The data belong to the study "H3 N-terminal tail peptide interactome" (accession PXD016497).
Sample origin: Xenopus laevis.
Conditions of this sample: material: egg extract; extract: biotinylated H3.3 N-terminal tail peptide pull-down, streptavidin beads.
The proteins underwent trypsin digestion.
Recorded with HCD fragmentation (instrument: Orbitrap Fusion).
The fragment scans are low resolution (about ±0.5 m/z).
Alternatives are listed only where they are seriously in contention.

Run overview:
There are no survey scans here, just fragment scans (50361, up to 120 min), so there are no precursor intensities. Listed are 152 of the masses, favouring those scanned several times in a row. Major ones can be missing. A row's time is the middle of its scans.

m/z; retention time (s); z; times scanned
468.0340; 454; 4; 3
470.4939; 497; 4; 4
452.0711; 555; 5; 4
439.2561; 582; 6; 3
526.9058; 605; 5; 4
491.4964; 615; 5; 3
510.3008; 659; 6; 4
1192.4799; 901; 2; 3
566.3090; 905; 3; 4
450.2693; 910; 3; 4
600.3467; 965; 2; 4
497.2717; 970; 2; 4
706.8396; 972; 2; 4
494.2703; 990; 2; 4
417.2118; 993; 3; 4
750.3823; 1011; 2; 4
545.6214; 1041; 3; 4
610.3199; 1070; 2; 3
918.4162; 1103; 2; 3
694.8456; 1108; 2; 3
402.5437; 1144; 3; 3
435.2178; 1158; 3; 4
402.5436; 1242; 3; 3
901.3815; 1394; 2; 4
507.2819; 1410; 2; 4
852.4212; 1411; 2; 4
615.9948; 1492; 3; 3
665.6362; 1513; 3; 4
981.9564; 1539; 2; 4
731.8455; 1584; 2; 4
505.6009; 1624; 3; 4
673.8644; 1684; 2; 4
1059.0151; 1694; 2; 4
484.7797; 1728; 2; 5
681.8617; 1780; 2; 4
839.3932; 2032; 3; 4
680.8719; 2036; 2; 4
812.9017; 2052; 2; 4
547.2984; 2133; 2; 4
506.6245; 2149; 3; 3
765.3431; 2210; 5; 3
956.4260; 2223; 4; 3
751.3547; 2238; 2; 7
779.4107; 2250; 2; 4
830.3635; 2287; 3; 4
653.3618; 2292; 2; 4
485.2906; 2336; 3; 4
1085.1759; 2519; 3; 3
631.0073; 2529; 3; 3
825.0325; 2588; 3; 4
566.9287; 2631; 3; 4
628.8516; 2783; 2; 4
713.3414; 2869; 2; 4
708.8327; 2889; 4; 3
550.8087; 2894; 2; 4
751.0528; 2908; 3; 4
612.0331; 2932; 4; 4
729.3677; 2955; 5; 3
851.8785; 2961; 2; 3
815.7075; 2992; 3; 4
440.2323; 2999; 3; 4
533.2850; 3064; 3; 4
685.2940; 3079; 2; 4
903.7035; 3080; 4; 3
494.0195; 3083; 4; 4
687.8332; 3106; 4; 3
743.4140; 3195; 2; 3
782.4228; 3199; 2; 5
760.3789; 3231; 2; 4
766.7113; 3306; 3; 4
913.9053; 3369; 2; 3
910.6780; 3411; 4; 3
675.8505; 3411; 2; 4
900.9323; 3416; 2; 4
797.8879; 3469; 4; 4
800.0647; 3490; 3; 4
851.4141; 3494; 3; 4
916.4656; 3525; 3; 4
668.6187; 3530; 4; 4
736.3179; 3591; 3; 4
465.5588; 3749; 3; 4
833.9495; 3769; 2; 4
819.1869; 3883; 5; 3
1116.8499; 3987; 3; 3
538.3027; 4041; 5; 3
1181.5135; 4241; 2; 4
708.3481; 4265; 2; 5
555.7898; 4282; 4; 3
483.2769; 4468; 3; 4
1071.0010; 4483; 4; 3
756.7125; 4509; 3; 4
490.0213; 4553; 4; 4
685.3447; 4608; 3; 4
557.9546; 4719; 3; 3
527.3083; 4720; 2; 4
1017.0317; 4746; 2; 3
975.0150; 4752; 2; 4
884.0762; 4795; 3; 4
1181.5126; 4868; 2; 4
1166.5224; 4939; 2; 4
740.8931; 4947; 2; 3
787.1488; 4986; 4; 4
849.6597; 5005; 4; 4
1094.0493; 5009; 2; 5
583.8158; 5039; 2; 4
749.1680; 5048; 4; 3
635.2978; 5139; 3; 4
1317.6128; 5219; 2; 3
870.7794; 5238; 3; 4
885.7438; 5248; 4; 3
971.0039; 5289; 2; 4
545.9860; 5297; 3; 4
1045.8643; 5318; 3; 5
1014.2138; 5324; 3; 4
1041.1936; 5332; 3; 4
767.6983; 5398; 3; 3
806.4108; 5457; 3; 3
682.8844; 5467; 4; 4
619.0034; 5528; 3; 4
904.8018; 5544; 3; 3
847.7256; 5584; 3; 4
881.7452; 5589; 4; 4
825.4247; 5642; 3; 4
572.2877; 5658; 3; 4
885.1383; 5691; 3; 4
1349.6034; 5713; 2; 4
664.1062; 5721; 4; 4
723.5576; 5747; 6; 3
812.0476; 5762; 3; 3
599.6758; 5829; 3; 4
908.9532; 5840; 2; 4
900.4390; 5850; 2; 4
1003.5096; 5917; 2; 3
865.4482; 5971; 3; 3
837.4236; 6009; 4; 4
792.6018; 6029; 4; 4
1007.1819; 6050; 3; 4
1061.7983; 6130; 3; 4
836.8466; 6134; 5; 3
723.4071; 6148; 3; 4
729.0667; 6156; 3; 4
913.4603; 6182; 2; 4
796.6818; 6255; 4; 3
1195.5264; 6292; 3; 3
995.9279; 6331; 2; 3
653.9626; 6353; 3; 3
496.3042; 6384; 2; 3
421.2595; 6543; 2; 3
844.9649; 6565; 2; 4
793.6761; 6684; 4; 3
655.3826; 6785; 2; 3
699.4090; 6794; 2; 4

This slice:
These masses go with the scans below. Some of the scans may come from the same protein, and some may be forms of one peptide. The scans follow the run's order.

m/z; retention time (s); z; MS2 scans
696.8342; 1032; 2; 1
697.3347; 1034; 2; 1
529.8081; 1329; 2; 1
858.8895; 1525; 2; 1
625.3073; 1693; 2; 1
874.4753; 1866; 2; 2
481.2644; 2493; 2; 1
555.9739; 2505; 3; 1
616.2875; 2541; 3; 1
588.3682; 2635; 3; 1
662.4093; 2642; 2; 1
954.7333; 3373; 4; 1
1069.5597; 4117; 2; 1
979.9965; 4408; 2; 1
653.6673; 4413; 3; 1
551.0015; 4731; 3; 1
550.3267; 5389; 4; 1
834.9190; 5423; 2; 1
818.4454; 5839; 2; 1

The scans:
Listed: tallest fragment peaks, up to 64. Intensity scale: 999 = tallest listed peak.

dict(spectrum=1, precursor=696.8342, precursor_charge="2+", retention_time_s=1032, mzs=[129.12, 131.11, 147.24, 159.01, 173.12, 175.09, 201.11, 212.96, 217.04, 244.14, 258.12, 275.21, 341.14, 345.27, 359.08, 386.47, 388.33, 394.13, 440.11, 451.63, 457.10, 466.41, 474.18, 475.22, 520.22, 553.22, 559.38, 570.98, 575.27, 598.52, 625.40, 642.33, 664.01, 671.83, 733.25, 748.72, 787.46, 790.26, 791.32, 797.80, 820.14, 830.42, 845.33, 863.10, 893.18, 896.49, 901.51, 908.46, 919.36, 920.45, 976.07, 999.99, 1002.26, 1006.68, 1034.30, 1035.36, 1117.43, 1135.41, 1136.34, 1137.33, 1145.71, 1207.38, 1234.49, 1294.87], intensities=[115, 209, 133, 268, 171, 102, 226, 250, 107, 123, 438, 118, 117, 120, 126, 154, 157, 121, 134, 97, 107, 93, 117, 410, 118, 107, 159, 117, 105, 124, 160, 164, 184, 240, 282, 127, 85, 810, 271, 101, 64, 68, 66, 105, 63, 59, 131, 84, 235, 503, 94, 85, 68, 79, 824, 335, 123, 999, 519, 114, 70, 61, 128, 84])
Potential peptides:
* SAVTDEGGTETAVR - 0.99
Assigned peaks: a2 at 131.11, b2 at 159.01, y1 at 175.09, b3 at 258.12, b4-H2O at 341.14, y3 at 345.27, b4 at 359.08, b5 at 474.18, y5 at 575.27, y7 at 733.25, y8 at 790.26, y8 isotope at 791.32, y9 at 919.36, y10 at 1034.30, y10 isotope at 1035.36, y11-H2O at 1117.43, y11 at 1135.41, y11 isotope at 1136.34, y12 at 1234.49

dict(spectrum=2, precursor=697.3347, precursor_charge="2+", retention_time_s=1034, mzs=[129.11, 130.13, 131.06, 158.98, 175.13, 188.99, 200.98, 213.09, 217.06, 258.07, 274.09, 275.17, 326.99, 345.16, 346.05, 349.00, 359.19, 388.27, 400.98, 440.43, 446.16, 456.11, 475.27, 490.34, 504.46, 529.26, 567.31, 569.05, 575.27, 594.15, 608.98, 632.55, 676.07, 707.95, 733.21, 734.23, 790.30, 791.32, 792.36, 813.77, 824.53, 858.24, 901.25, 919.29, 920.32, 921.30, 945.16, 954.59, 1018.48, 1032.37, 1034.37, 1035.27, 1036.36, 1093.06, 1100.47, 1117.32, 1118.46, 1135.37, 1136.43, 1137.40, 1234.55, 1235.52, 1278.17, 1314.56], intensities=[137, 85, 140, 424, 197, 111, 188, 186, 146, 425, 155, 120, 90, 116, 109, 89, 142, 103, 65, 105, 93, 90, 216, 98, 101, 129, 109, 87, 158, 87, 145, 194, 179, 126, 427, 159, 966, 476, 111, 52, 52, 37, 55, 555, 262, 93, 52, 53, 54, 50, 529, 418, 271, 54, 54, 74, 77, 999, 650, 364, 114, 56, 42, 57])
Potential peptides:
* SAVTDEGGTETAVR with an M+1 precursor - 0.99
Assigned peaks: a2 at 131.06, b2 at 158.98, y1 at 175.13, b3 at 258.07, y2 at 274.09, y3-H2O at 326.99, y3 at 345.16, b4 at 359.19, y4 at 446.16, b5-H2O at 456.11, y5 at 575.27, y6 at 676.07, y7 at 733.21, y7 isotope at 734.23, y8 at 790.30, y8 isotope at 791.32, y9-H2O at 901.25, y9 at 919.29, y9 isotope at 920.32, y10 at 1034.37, y10 isotope at 1035.27, y11-H2O at 1117.32, y11-NH3 at 1118.46, y11 at 1135.37, y11 isotope at 1136.43, y12 at 1234.55, y12 isotope at 1235.52

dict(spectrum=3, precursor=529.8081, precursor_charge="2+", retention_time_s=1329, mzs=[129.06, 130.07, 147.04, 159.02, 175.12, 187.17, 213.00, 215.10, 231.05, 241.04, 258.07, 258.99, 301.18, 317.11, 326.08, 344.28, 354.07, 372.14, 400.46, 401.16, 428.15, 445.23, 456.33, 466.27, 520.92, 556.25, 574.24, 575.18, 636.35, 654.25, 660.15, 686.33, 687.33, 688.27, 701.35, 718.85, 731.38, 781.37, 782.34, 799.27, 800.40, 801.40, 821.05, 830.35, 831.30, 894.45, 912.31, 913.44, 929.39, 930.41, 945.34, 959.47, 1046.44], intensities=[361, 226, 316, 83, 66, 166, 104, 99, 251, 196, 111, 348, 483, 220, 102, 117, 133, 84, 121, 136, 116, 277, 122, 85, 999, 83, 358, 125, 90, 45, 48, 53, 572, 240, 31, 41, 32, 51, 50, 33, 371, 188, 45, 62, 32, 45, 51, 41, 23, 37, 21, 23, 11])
Potential peptides:
* EEILEKGLK - 0.99
Assigned peaks: y1-H2O at 129.06, y1 at 147.04, a2 at 231.05, b2-H2O at 241.04, b2 at 258.99, y3 at 317.11, y6++ at 344.28, b3-H2O at 354.07, b3 at 372.14, y7++ at 401.16, y4-NH3 at 428.15, y4 at 445.23, y8-H2O++ at 456.33, prec-H2O++ at 520.92, y5-H2O at 556.25, y5 at 574.24, y5 isotope at 575.18, y6 at 687.33, y6 isotope at 688.27, b7-H2O at 781.37, b7 at 799.27, y7 at 800.40, y7 isotope at 801.40, b8-H2O at 894.45, b8 at 912.31, y8 at 929.39

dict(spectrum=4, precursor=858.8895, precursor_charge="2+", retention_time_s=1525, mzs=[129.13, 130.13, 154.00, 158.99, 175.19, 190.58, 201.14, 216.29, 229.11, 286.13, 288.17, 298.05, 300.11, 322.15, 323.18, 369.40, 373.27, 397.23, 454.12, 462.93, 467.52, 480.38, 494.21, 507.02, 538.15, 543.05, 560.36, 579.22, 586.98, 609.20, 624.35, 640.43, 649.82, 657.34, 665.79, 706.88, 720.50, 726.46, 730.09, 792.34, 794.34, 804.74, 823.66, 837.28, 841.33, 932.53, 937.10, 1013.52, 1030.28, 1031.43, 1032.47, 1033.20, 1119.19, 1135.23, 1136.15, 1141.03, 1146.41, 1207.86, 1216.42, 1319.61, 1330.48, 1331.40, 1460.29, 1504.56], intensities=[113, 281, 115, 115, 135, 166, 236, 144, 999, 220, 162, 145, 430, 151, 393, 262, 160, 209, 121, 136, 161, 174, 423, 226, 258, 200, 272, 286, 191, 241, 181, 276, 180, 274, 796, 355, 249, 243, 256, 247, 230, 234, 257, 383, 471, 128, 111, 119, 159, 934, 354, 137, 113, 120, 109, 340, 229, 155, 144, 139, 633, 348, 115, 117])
Potential peptides:
* VEGTPSDPNPNDPYSK - 0.99
Assigned peaks: y1-H2O at 129.13, y1-NH3 at 130.13, a2 at 201.14, b2 at 229.11, b3 at 286.13, y3 at 397.23, y4 at 494.21, y5 at 609.20, y12++ at 665.79, y9-H2O at 1013.52, y9 at 1031.43, y9 isotope at 1032.47, y10 at 1146.41, y11-NH3 at 1216.42, y12 at 1330.48, y12 isotope at 1331.40

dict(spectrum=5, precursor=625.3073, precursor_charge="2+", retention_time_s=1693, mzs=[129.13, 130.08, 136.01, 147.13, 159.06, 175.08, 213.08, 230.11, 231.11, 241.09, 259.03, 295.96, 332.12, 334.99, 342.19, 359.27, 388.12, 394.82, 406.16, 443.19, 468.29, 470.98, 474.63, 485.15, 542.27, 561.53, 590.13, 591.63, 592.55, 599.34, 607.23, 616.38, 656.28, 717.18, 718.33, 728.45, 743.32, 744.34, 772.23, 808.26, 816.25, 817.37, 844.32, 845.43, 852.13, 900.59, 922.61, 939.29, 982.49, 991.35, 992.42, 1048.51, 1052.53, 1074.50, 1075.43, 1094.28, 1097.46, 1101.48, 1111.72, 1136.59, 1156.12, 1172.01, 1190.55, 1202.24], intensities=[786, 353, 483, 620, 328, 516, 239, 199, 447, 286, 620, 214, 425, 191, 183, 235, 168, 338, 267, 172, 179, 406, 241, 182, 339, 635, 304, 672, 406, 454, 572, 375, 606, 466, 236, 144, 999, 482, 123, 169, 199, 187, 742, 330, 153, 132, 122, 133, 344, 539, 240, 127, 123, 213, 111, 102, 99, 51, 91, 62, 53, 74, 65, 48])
Potential peptides:
* EEFTSGGPIGQK - 0.99
Assigned peaks: y1-H2O at 129.13, y1 at 147.13, a2 at 231.11, b2-H2O at 241.09, b2 at 259.03, y3 at 332.12, b3-H2O at 388.12, b3 at 406.16, y5 at 542.27, y6 at 599.34, prec-H2O++ at 616.38, y7 at 656.28, y8 at 743.32, y8 isotope at 744.34, y9 at 844.32, y9 isotope at 845.43, y10 at 991.35, y10 isotope at 992.42

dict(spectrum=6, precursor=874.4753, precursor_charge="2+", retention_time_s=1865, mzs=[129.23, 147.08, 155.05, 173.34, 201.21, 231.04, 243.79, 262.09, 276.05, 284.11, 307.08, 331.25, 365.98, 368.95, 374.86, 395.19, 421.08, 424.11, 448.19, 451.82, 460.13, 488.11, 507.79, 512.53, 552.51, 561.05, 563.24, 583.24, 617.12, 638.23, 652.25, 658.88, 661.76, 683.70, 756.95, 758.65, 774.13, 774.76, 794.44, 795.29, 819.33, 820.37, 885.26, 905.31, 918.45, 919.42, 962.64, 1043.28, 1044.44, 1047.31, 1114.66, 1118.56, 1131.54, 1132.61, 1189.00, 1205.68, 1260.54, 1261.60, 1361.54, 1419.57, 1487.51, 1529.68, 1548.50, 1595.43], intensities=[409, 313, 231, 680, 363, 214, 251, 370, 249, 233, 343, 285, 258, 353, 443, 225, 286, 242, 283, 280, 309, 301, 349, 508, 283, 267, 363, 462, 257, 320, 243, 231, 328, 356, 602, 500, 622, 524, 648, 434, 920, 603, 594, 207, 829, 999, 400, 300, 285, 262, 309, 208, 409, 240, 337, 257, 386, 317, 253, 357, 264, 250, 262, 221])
Potential peptides:
* TVEGTENVVSSTGIVKK - 0.50
* TVEGTENVVSSTGLVKK - 0.50
Assigned peaks for the leading candidate: y1 at 147.08, b2 at 201.21, b4-H2O at 368.95, y9++ or a5 at 460.13, b5 at 488.11, b6 at 617.12, y15++ at 774.76, y8 at 819.33, y8 isotope at 820.37, y9 at 918.45, y11 at 1131.54, y11 isotope at 1132.61, y12 at 1260.54, y12 isotope at 1261.60, y13 at 1361.54, y15-H2O at 1529.68

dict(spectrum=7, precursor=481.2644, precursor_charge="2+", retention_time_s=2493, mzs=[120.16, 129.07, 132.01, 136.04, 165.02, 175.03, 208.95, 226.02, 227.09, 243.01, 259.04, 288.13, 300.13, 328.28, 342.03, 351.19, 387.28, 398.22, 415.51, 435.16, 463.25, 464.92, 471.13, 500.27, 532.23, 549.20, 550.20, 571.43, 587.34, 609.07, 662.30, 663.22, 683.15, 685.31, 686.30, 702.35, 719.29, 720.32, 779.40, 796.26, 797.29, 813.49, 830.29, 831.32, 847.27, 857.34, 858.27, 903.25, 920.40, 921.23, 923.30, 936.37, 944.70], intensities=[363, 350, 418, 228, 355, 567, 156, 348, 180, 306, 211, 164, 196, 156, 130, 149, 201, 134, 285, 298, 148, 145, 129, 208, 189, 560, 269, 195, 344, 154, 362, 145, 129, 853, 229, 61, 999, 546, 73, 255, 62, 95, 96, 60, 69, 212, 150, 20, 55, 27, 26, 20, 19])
Potential peptides:
* NQGINFLR - 0.99
Assigned peaks: imm. F at 120.16, y1 at 175.03, b2-NH3 at 226.02, b2 at 243.01, y2 at 288.13, b3 at 300.13, y3 at 435.16, y4-NH3 at 532.23, y4 at 549.20, y4 isotope at 550.20, y5 at 662.30, y5 isotope at 663.22, y6-NH3 at 702.35, y6 at 719.29, y6 isotope at 720.32, y7 at 847.27

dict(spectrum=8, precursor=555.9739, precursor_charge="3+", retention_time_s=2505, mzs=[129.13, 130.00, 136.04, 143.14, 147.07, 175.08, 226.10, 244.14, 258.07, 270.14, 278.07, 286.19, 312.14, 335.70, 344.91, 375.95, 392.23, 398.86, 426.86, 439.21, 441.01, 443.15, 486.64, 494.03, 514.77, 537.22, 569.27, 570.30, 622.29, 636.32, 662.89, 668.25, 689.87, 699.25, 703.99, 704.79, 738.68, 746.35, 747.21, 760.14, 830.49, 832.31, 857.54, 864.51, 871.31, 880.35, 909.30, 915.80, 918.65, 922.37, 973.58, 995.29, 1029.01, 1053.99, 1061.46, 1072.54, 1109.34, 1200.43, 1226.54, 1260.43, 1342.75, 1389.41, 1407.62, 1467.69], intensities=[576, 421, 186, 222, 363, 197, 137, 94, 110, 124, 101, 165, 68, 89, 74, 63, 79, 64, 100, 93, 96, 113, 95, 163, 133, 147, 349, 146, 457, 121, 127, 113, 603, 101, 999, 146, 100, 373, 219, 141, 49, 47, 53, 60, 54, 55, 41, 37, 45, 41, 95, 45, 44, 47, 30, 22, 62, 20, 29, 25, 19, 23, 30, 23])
Potential peptides:
* LRAIDFAERNGYIK - 0.99
Assigned peaks: y1-H2O at 129.13, imm. Y at 136.04, y1 at 147.07, b2 at 270.14, y6++ at 375.95, b9++ at 537.22, b5 at 569.27, b5 isotope at 570.30, b11++ at 622.29, y12-H2O++ at 689.87, b6-NH3 or y12++ at 699.25, b12++ at 703.99, b13++ at 760.14, b9 at 1072.54, b11-NH3 at 1226.54

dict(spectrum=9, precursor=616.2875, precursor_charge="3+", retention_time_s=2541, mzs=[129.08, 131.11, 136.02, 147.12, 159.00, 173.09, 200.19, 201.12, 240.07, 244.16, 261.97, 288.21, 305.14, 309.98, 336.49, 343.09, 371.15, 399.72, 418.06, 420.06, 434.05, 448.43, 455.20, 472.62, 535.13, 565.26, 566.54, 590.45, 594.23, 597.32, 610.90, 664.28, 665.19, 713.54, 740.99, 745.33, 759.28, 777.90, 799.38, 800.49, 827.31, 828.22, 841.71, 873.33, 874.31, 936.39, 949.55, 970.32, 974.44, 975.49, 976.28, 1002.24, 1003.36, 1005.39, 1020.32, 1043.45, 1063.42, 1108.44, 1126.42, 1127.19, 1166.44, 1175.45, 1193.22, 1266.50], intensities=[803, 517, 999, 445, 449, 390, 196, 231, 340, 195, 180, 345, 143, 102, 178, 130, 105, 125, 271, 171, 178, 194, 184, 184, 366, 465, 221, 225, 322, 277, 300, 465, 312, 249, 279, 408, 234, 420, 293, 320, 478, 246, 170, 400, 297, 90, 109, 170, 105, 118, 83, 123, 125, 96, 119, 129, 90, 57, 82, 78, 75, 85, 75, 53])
Potential peptides:
* RGFGFVYFNSHDSADK - 0.99
Assigned peaks: a1 or y1-H2O at 129.08, imm. Y at 136.02, y1 at 147.12, y2-H2O at 244.16, y2 at 261.97, y6++ at 336.49, b3-H2O at 343.09, b4 at 418.06, y4 at 420.06, y5 at 535.13, b5 at 565.26, b6 at 664.28, y7 at 759.28, a7 at 799.38, b7 at 827.31, b7 isotope at 828.22, y8 at 873.33, b8 at 974.44, y9-NH3 at 1003.36, y9 at 1020.32, y10-NH3 at 1166.44, b10 at 1175.45

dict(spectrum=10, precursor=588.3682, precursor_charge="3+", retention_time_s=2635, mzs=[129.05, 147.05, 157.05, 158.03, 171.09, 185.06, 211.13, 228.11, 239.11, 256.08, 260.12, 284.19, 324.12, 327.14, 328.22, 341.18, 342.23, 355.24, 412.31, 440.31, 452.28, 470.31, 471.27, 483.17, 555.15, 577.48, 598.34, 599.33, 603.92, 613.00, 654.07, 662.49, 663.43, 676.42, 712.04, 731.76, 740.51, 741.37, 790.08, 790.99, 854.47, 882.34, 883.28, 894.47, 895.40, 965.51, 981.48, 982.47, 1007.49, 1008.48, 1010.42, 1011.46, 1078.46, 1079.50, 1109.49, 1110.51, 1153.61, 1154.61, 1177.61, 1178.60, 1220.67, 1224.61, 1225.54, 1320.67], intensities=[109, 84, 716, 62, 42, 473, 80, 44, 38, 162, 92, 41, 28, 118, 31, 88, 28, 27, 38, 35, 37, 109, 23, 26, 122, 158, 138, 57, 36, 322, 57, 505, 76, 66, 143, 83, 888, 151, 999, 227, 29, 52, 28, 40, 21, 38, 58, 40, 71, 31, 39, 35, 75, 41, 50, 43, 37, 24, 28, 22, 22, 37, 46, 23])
Potential peptides:
* AIVGVVAGGGRIDKPILK - 0.99
Assigned peaks: y1-H2O at 129.05, y1 at 147.05, a2 at 157.05, b2 at 185.06, a3 at 256.08, y2 at 260.12, b3 at 284.19, b4 at 341.18, y3-H2O at 355.24, b5 at 440.31, y4-H2O at 452.28, y4 at 470.31, y4 isotope at 471.27, y11++ at 577.48, y5 at 598.34, y5 isotope at 599.33, y12++ at 613.00, y13++ at 662.49, y14++ at 712.04, y15-H2O++ or y15-NH3++ at 731.76, y15++ at 740.51, y16++ at 790.08, y11 at 1153.61, y11 isotope at 1154.61, y12 at 1224.61

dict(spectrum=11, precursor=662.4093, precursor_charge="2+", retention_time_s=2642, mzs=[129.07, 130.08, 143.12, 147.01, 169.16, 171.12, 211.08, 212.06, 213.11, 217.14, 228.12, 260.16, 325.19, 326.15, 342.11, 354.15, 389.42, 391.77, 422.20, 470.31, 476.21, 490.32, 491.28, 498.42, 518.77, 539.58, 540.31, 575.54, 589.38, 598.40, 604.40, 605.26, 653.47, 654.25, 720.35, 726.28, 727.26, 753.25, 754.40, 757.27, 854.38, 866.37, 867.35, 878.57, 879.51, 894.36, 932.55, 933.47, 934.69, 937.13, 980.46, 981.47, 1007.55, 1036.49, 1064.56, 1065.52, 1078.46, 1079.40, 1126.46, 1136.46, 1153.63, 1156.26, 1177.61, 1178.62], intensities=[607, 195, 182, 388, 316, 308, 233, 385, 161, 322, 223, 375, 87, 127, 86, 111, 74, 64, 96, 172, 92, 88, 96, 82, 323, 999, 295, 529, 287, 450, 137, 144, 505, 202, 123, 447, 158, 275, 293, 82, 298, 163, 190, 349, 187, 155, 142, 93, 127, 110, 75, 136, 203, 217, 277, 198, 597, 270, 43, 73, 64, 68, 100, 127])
Relative to scan 10, this peptide measures about 439.28 Da lighter. The peaks in common include scan 10's y1, y2, y4, y5 and y11.
Potential peptides:
* VAGGGRIDKPILK - 0.99
Assigned peaks: y1-H2O at 129.07, a2 at 143.12, y1 at 147.01, b2 at 171.12, b3 at 228.12, y2 at 260.16, b5 at 342.11, y4 at 470.31, b10++ at 476.21, b12++ at 589.38, y5 at 598.40, prec-H2O++ at 653.47, b8 at 726.28, b8 isotope at 727.26, b9 at 854.38, b11 at 1064.56, b11 isotope at 1065.52, y11 at 1153.63, b12 at 1177.61

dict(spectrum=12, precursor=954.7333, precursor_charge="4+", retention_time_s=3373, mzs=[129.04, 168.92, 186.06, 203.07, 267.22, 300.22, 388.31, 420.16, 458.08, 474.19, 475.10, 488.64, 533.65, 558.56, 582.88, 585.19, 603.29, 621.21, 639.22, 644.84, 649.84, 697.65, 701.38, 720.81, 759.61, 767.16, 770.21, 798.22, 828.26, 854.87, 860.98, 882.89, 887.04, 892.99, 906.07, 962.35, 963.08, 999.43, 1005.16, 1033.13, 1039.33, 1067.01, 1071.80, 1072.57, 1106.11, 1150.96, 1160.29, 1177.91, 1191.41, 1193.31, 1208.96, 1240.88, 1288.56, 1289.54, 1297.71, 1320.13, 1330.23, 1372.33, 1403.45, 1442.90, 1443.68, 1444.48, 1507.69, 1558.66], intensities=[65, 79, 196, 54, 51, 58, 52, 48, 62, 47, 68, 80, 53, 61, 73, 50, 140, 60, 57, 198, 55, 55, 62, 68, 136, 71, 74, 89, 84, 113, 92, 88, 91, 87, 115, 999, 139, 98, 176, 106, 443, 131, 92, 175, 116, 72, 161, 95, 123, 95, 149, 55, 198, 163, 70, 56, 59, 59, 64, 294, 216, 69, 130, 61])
Potential peptides:
* ANVSETVTEPELQVQESHEIAETEVPEVRPSKPR with an M+1 precursor - 0.85
Assigned peaks: b2-NH3 at 168.92, b2 at 186.06, b3-H2O at 267.22, y10++ at 582.88, b6-NH3 at 585.19, b7 at 701.38, y14++ at 798.22, y15++ at 854.87, y23+++ at 887.04, y25+++ at 962.35, y26+++ at 1005.16, y27+++ at 1039.33, y31+++ at 1177.91, y25++ at 1442.90, y26++ at 1507.69

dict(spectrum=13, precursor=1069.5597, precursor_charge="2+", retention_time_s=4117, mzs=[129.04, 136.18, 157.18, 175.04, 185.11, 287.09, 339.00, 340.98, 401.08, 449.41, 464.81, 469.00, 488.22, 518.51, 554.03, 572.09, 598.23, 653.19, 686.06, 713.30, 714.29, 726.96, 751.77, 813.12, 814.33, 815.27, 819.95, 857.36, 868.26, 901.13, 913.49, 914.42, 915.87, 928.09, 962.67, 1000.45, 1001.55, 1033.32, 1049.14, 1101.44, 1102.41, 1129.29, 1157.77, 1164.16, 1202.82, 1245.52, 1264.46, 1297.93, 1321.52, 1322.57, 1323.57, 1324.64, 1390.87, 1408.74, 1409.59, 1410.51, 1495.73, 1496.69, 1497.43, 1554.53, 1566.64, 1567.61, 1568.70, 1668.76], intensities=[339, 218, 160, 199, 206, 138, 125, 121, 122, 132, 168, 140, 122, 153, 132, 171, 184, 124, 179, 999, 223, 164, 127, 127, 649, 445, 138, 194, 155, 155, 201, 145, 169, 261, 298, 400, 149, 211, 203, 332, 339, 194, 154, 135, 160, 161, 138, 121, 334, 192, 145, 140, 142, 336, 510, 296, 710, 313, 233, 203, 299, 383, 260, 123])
Potential peptides:
* ALATNTASSGYTSVTPQSILR - 0.99
Assigned peaks: imm. Y at 136.18, a2 or y1-H2O at 157.18, y1 at 175.04, b2 at 185.11, b4-H2O at 339.00, y3 at 401.08, y4 at 488.22, b6-H2O at 554.03, b6 at 572.09, y5-H2O at 598.23, y6 at 713.30, y6 isotope at 714.29, y7 at 814.33, b10-NH3 at 857.36, y8 at 913.49, y8 isotope at 914.42, y9 at 1000.45, y9 isotope at 1001.55, y10 at 1101.44, y11 at 1264.46, y12 at 1321.52, y12 isotope at 1322.57, y13 at 1408.74, y14 at 1495.73, y14 isotope at 1496.69, y15 at 1566.64

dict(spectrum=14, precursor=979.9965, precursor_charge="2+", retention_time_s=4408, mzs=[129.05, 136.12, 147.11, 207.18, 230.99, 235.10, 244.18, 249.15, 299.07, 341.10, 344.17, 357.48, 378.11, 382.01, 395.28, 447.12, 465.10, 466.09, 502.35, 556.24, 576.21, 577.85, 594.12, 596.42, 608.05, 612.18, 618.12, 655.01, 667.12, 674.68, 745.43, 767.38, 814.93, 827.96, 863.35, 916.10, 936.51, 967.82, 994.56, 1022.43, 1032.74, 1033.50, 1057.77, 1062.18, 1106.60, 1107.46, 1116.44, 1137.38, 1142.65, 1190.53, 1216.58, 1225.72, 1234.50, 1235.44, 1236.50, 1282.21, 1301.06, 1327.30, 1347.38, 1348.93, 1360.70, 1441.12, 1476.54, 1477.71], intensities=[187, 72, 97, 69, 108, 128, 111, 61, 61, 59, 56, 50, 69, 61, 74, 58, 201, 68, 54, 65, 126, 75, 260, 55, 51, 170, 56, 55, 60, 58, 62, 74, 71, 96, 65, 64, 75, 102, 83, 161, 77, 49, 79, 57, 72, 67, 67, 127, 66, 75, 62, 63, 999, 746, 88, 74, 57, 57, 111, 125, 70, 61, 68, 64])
Potential peptides:
* SFFTEIPDSPATLSYRK - 0.99
Assigned peaks: y1-H2O at 129.05, imm. Y at 136.12, y1 at 147.11, a2 at 207.18, b2 at 235.10, b3 at 382.01, b4-H2O at 465.10, b5-H2O at 594.12, b5 at 612.18, y6 at 767.38, y16++ at 936.51, y9 at 1022.43, y10 at 1137.38, y11-H2O at 1216.58, y11 at 1234.50, y11 isotope at 1235.44, y12 at 1347.38

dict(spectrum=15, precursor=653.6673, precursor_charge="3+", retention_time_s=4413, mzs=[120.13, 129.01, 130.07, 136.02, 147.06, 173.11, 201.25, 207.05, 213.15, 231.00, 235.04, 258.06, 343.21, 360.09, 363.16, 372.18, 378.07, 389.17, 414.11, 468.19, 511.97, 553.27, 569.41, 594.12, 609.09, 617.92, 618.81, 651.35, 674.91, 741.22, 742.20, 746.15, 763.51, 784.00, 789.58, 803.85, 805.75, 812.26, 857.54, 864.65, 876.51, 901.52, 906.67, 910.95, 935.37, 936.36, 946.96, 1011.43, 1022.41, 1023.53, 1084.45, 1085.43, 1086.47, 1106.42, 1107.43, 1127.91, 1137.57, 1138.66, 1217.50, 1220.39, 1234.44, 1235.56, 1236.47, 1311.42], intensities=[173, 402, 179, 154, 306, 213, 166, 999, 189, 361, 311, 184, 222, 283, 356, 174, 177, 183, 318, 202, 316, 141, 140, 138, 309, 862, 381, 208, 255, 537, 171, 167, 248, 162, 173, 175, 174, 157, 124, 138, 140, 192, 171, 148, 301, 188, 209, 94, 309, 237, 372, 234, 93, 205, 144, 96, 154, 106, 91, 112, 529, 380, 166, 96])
Same neutral mass as scan 14, at another charge and at about the same time. The peaks in common include scan 14's b2, y1, y9, y10 and y11.
Potential peptides:
* SFFTEIPDSPATLSYRK - 0.99
Assigned peaks: imm. F at 120.13, y1-H2O at 129.01, imm. Y at 136.02, y1 at 147.06, a2 at 207.05, b2 at 235.04, b6++ at 363.16, y8++ at 468.19, y9++ at 511.97, y4 at 553.27, y10++ at 569.41, b5-H2O at 594.12, y11++ at 617.92, y14++ at 789.58, b16++ at 906.67, y8 at 935.37, y9 at 1022.41, y9 isotope at 1023.53, y10 at 1137.57, y10 isotope at 1138.66, y11-NH3 at 1217.50, y11 at 1234.44, y11 isotope at 1235.56

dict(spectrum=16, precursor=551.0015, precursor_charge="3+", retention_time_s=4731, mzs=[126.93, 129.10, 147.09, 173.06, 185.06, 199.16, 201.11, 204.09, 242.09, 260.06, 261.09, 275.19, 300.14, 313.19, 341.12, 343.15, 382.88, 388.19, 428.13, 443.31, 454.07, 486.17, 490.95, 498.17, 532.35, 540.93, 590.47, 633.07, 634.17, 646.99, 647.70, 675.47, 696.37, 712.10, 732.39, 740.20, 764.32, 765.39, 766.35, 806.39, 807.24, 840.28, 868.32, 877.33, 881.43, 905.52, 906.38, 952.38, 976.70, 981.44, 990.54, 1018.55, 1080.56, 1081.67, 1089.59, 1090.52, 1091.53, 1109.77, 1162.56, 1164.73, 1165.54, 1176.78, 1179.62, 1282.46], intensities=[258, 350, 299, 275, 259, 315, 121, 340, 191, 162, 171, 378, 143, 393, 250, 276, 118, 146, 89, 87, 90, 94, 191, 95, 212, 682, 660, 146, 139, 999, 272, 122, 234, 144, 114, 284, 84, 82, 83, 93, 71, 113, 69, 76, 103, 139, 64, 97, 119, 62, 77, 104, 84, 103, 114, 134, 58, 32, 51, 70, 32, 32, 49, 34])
Potential peptides:
* GDSVIVVLRNPLLAGK - 0.99
Assigned peaks: y1-H2O at 129.10, y1 at 147.09, b2 at 173.06, y2 at 204.09, b3-H2O at 242.09, b3 at 260.06, y3 at 275.19, b4-H2O at 341.12, y4 at 388.19, y10++ at 540.93, y11++ at 590.47, y12++ at 646.99, y13++ at 696.37, y14++ at 740.20, y9 at 981.44, y10 at 1080.56, y11 at 1179.62

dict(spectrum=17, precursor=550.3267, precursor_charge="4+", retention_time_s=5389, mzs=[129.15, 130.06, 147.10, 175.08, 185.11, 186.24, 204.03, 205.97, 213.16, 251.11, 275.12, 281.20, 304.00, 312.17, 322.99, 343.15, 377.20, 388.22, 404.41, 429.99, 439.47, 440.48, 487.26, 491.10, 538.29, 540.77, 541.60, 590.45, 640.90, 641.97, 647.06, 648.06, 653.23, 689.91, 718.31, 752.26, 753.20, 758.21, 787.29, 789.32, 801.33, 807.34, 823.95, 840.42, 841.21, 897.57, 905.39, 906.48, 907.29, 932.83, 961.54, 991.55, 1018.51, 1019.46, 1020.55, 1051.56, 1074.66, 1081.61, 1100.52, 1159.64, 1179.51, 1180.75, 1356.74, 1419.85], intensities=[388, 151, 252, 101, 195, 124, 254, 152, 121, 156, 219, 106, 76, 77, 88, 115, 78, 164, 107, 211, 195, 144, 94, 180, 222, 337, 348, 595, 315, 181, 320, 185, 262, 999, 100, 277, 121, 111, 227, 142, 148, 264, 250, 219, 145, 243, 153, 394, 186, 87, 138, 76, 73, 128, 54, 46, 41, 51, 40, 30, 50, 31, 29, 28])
Against scan 16, this peptide measures about 547.30 Da heavier. The peaks in common include scan 16's y1, y2, y3, y4, y10++, y11++ and y12++. Moved by the same mass: scan 16's b3 to 807.34 (b7 here).
Potential peptides:
* MFLRGDSVIVVLRNPLLAGK - 0.99
Assigned peaks: y1-H2O at 129.15, y1 at 147.10, y2 at 204.03, a2 or y5++ at 251.11, y3 at 275.12, y4 at 388.22, b7++ at 404.41, y10++ at 540.77, y11++ at 590.45, y18+++ at 640.90, y12++ at 647.06, y19+++ at 689.91, b7-H2O at 789.32, b14++ at 801.33, b7 at 807.34, b15-H2O++ at 840.42, b8 or b16++ at 906.48, a9 at 991.55, b9 at 1019.46, b9 isotope at 1020.55, b10-H2O at 1100.52

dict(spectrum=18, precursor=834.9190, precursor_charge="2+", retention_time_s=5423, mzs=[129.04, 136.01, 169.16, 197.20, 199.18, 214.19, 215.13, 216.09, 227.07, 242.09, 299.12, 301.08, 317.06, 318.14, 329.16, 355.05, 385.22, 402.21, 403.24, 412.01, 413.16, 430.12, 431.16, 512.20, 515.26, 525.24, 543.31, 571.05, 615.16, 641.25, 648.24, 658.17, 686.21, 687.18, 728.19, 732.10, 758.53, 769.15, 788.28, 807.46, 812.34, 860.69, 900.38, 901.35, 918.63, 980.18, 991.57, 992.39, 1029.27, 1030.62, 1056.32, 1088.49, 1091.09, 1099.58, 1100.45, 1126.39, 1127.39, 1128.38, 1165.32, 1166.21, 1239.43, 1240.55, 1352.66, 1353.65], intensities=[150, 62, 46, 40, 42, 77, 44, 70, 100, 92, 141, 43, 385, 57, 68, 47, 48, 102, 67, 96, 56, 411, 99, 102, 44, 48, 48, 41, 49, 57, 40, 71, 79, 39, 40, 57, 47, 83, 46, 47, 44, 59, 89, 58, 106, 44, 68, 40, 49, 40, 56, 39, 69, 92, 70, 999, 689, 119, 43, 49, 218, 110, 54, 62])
Potential peptides:
* TSQIIPEMQEAFFK - 0.99
Assigned peaks: y1-H2O at 129.04, b3-H2O at 299.12, b3 at 317.06, a4 at 402.21, b4-H2O at 412.01, b4 at 430.12, b4 isotope at 431.16, y4 at 512.20, b5-H2O at 525.24, b5 at 543.31, y5 at 641.25, y6 at 769.15, b8 or y7 at 900.38, y8 at 1029.27, y9 at 1126.39, y9 isotope at 1127.39, y10 at 1239.43, y10 isotope at 1240.55, y11 at 1352.66

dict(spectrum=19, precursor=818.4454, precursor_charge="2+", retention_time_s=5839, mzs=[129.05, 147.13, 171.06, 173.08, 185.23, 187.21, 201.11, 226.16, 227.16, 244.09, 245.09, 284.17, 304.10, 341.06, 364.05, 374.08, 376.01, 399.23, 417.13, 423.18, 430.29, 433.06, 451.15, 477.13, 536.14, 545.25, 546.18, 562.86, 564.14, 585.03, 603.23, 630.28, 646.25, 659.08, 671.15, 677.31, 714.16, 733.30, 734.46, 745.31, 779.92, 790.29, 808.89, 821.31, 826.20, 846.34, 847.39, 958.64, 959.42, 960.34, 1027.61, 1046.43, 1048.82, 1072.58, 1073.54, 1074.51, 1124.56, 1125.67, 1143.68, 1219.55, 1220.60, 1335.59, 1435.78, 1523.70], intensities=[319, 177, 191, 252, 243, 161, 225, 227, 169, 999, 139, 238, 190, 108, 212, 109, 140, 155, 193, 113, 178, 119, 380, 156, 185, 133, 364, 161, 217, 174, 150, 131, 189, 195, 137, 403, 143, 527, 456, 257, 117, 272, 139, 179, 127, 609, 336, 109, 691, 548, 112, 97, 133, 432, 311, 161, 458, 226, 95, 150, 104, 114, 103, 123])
Potential peptides:
* ISTDFLLLSTDSVPK - 0.99
Assigned peaks: y1-H2O at 129.05, y1 at 147.13, a2 at 173.08, b2 at 201.11, y2-H2O at 226.16, y2 at 244.09, b3-H2O at 284.17, b4-H2O at 399.23, b4 at 417.13, y4 at 430.29, a5 at 536.14, y5 at 545.25, b5-H2O at 546.18, b5 at 564.14, y6 at 646.25, b6 at 677.31, y7 at 733.30, b7 at 790.29, y8 at 846.34, y8 isotope at 847.39, y9 at 959.42, y10 at 1072.58, y10 isotope at 1073.54, y11 at 1219.55, y11 isotope at 1220.60, y13 at 1435.78

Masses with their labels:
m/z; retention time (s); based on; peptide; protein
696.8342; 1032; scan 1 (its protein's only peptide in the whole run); SAVTDEGGTETAVR; slc12a9 (rests on one peptide)
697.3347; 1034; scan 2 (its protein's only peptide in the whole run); SAVTDEGGTETAVR with an M+1 precursor; slc12a9 (rests on one peptide)
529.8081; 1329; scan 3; EEILEKGLK; Large ribosomal subunit protein uL5 (A0A974DP64)
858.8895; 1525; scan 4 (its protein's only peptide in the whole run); VEGTPSDPNPNDPYSK; gmppa-a (or a close relative) (rests on one peptide)
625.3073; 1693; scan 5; EEFTSGGPIGQK; pafah1b1
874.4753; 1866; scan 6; TVEGTENVVSSTGIVKK (I or L uncertain); Gamma-synuclein (A0A974CET7)
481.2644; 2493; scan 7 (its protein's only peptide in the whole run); NQGINFLR; chmp1b (rests on one peptide)
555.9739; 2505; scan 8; LRAIDFAERNGYIK; rpl8
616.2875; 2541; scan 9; RGFGFVYFNSHDSADK; hnrnpa0.L
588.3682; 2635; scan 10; AIVGVVAGGGRIDKPILK; rpl8
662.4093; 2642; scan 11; VAGGGRIDKPILK; rpl8
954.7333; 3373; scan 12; ANVSETVTEPELQVQESHEIAETEVPEVRPSKPR with an M+1 precursor; Protein ELYS (A0A974CRE8)
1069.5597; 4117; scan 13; ALATNTASSGYTSVTPQSILR; Protein ELYS (A0A974CRE8)
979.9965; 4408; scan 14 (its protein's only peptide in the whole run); SFFTEIPDSPATLSYRK; nubp1-A (rests on one peptide)
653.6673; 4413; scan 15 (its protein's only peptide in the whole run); SFFTEIPDSPATLSYRK; nubp1-A (rests on one peptide)
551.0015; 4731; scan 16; GDSVIVVLRNPLLAGK; Small nuclear ribonucleoprotein Sm D2 (A0A974C6S9)
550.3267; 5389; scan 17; MFLRGDSVIVVLRNPLLAGK; Small nuclear ribonucleoprotein Sm D2 (A0A974C6S9)
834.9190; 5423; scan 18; TSQIIPEMQEAFFK; mcm4-b
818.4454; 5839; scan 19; ISTDFLLLSTDSVPK; edc4.S

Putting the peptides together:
- Scans 8, 10 and 11: 3 peptides of Large ribosomal subunit protein uL2 (rpl8, P41116). These scans cover residues 29-42 and 164-181 of its 257 residues.
- Scans 12 and 13: 2 peptides of Protein ELYS (XELAEV_18029035mg, A0A974CRE8). These scans cover residues 1176-1196 and 2092-2125 of its 2201 residues.
- Scans 16 and 17: 2 peptides of Small nuclear ribonucleoprotein Sm D2 (XELAEV_18039054mg, A0A974C6S9). These scans cover residues 173-192 of its 192 residues.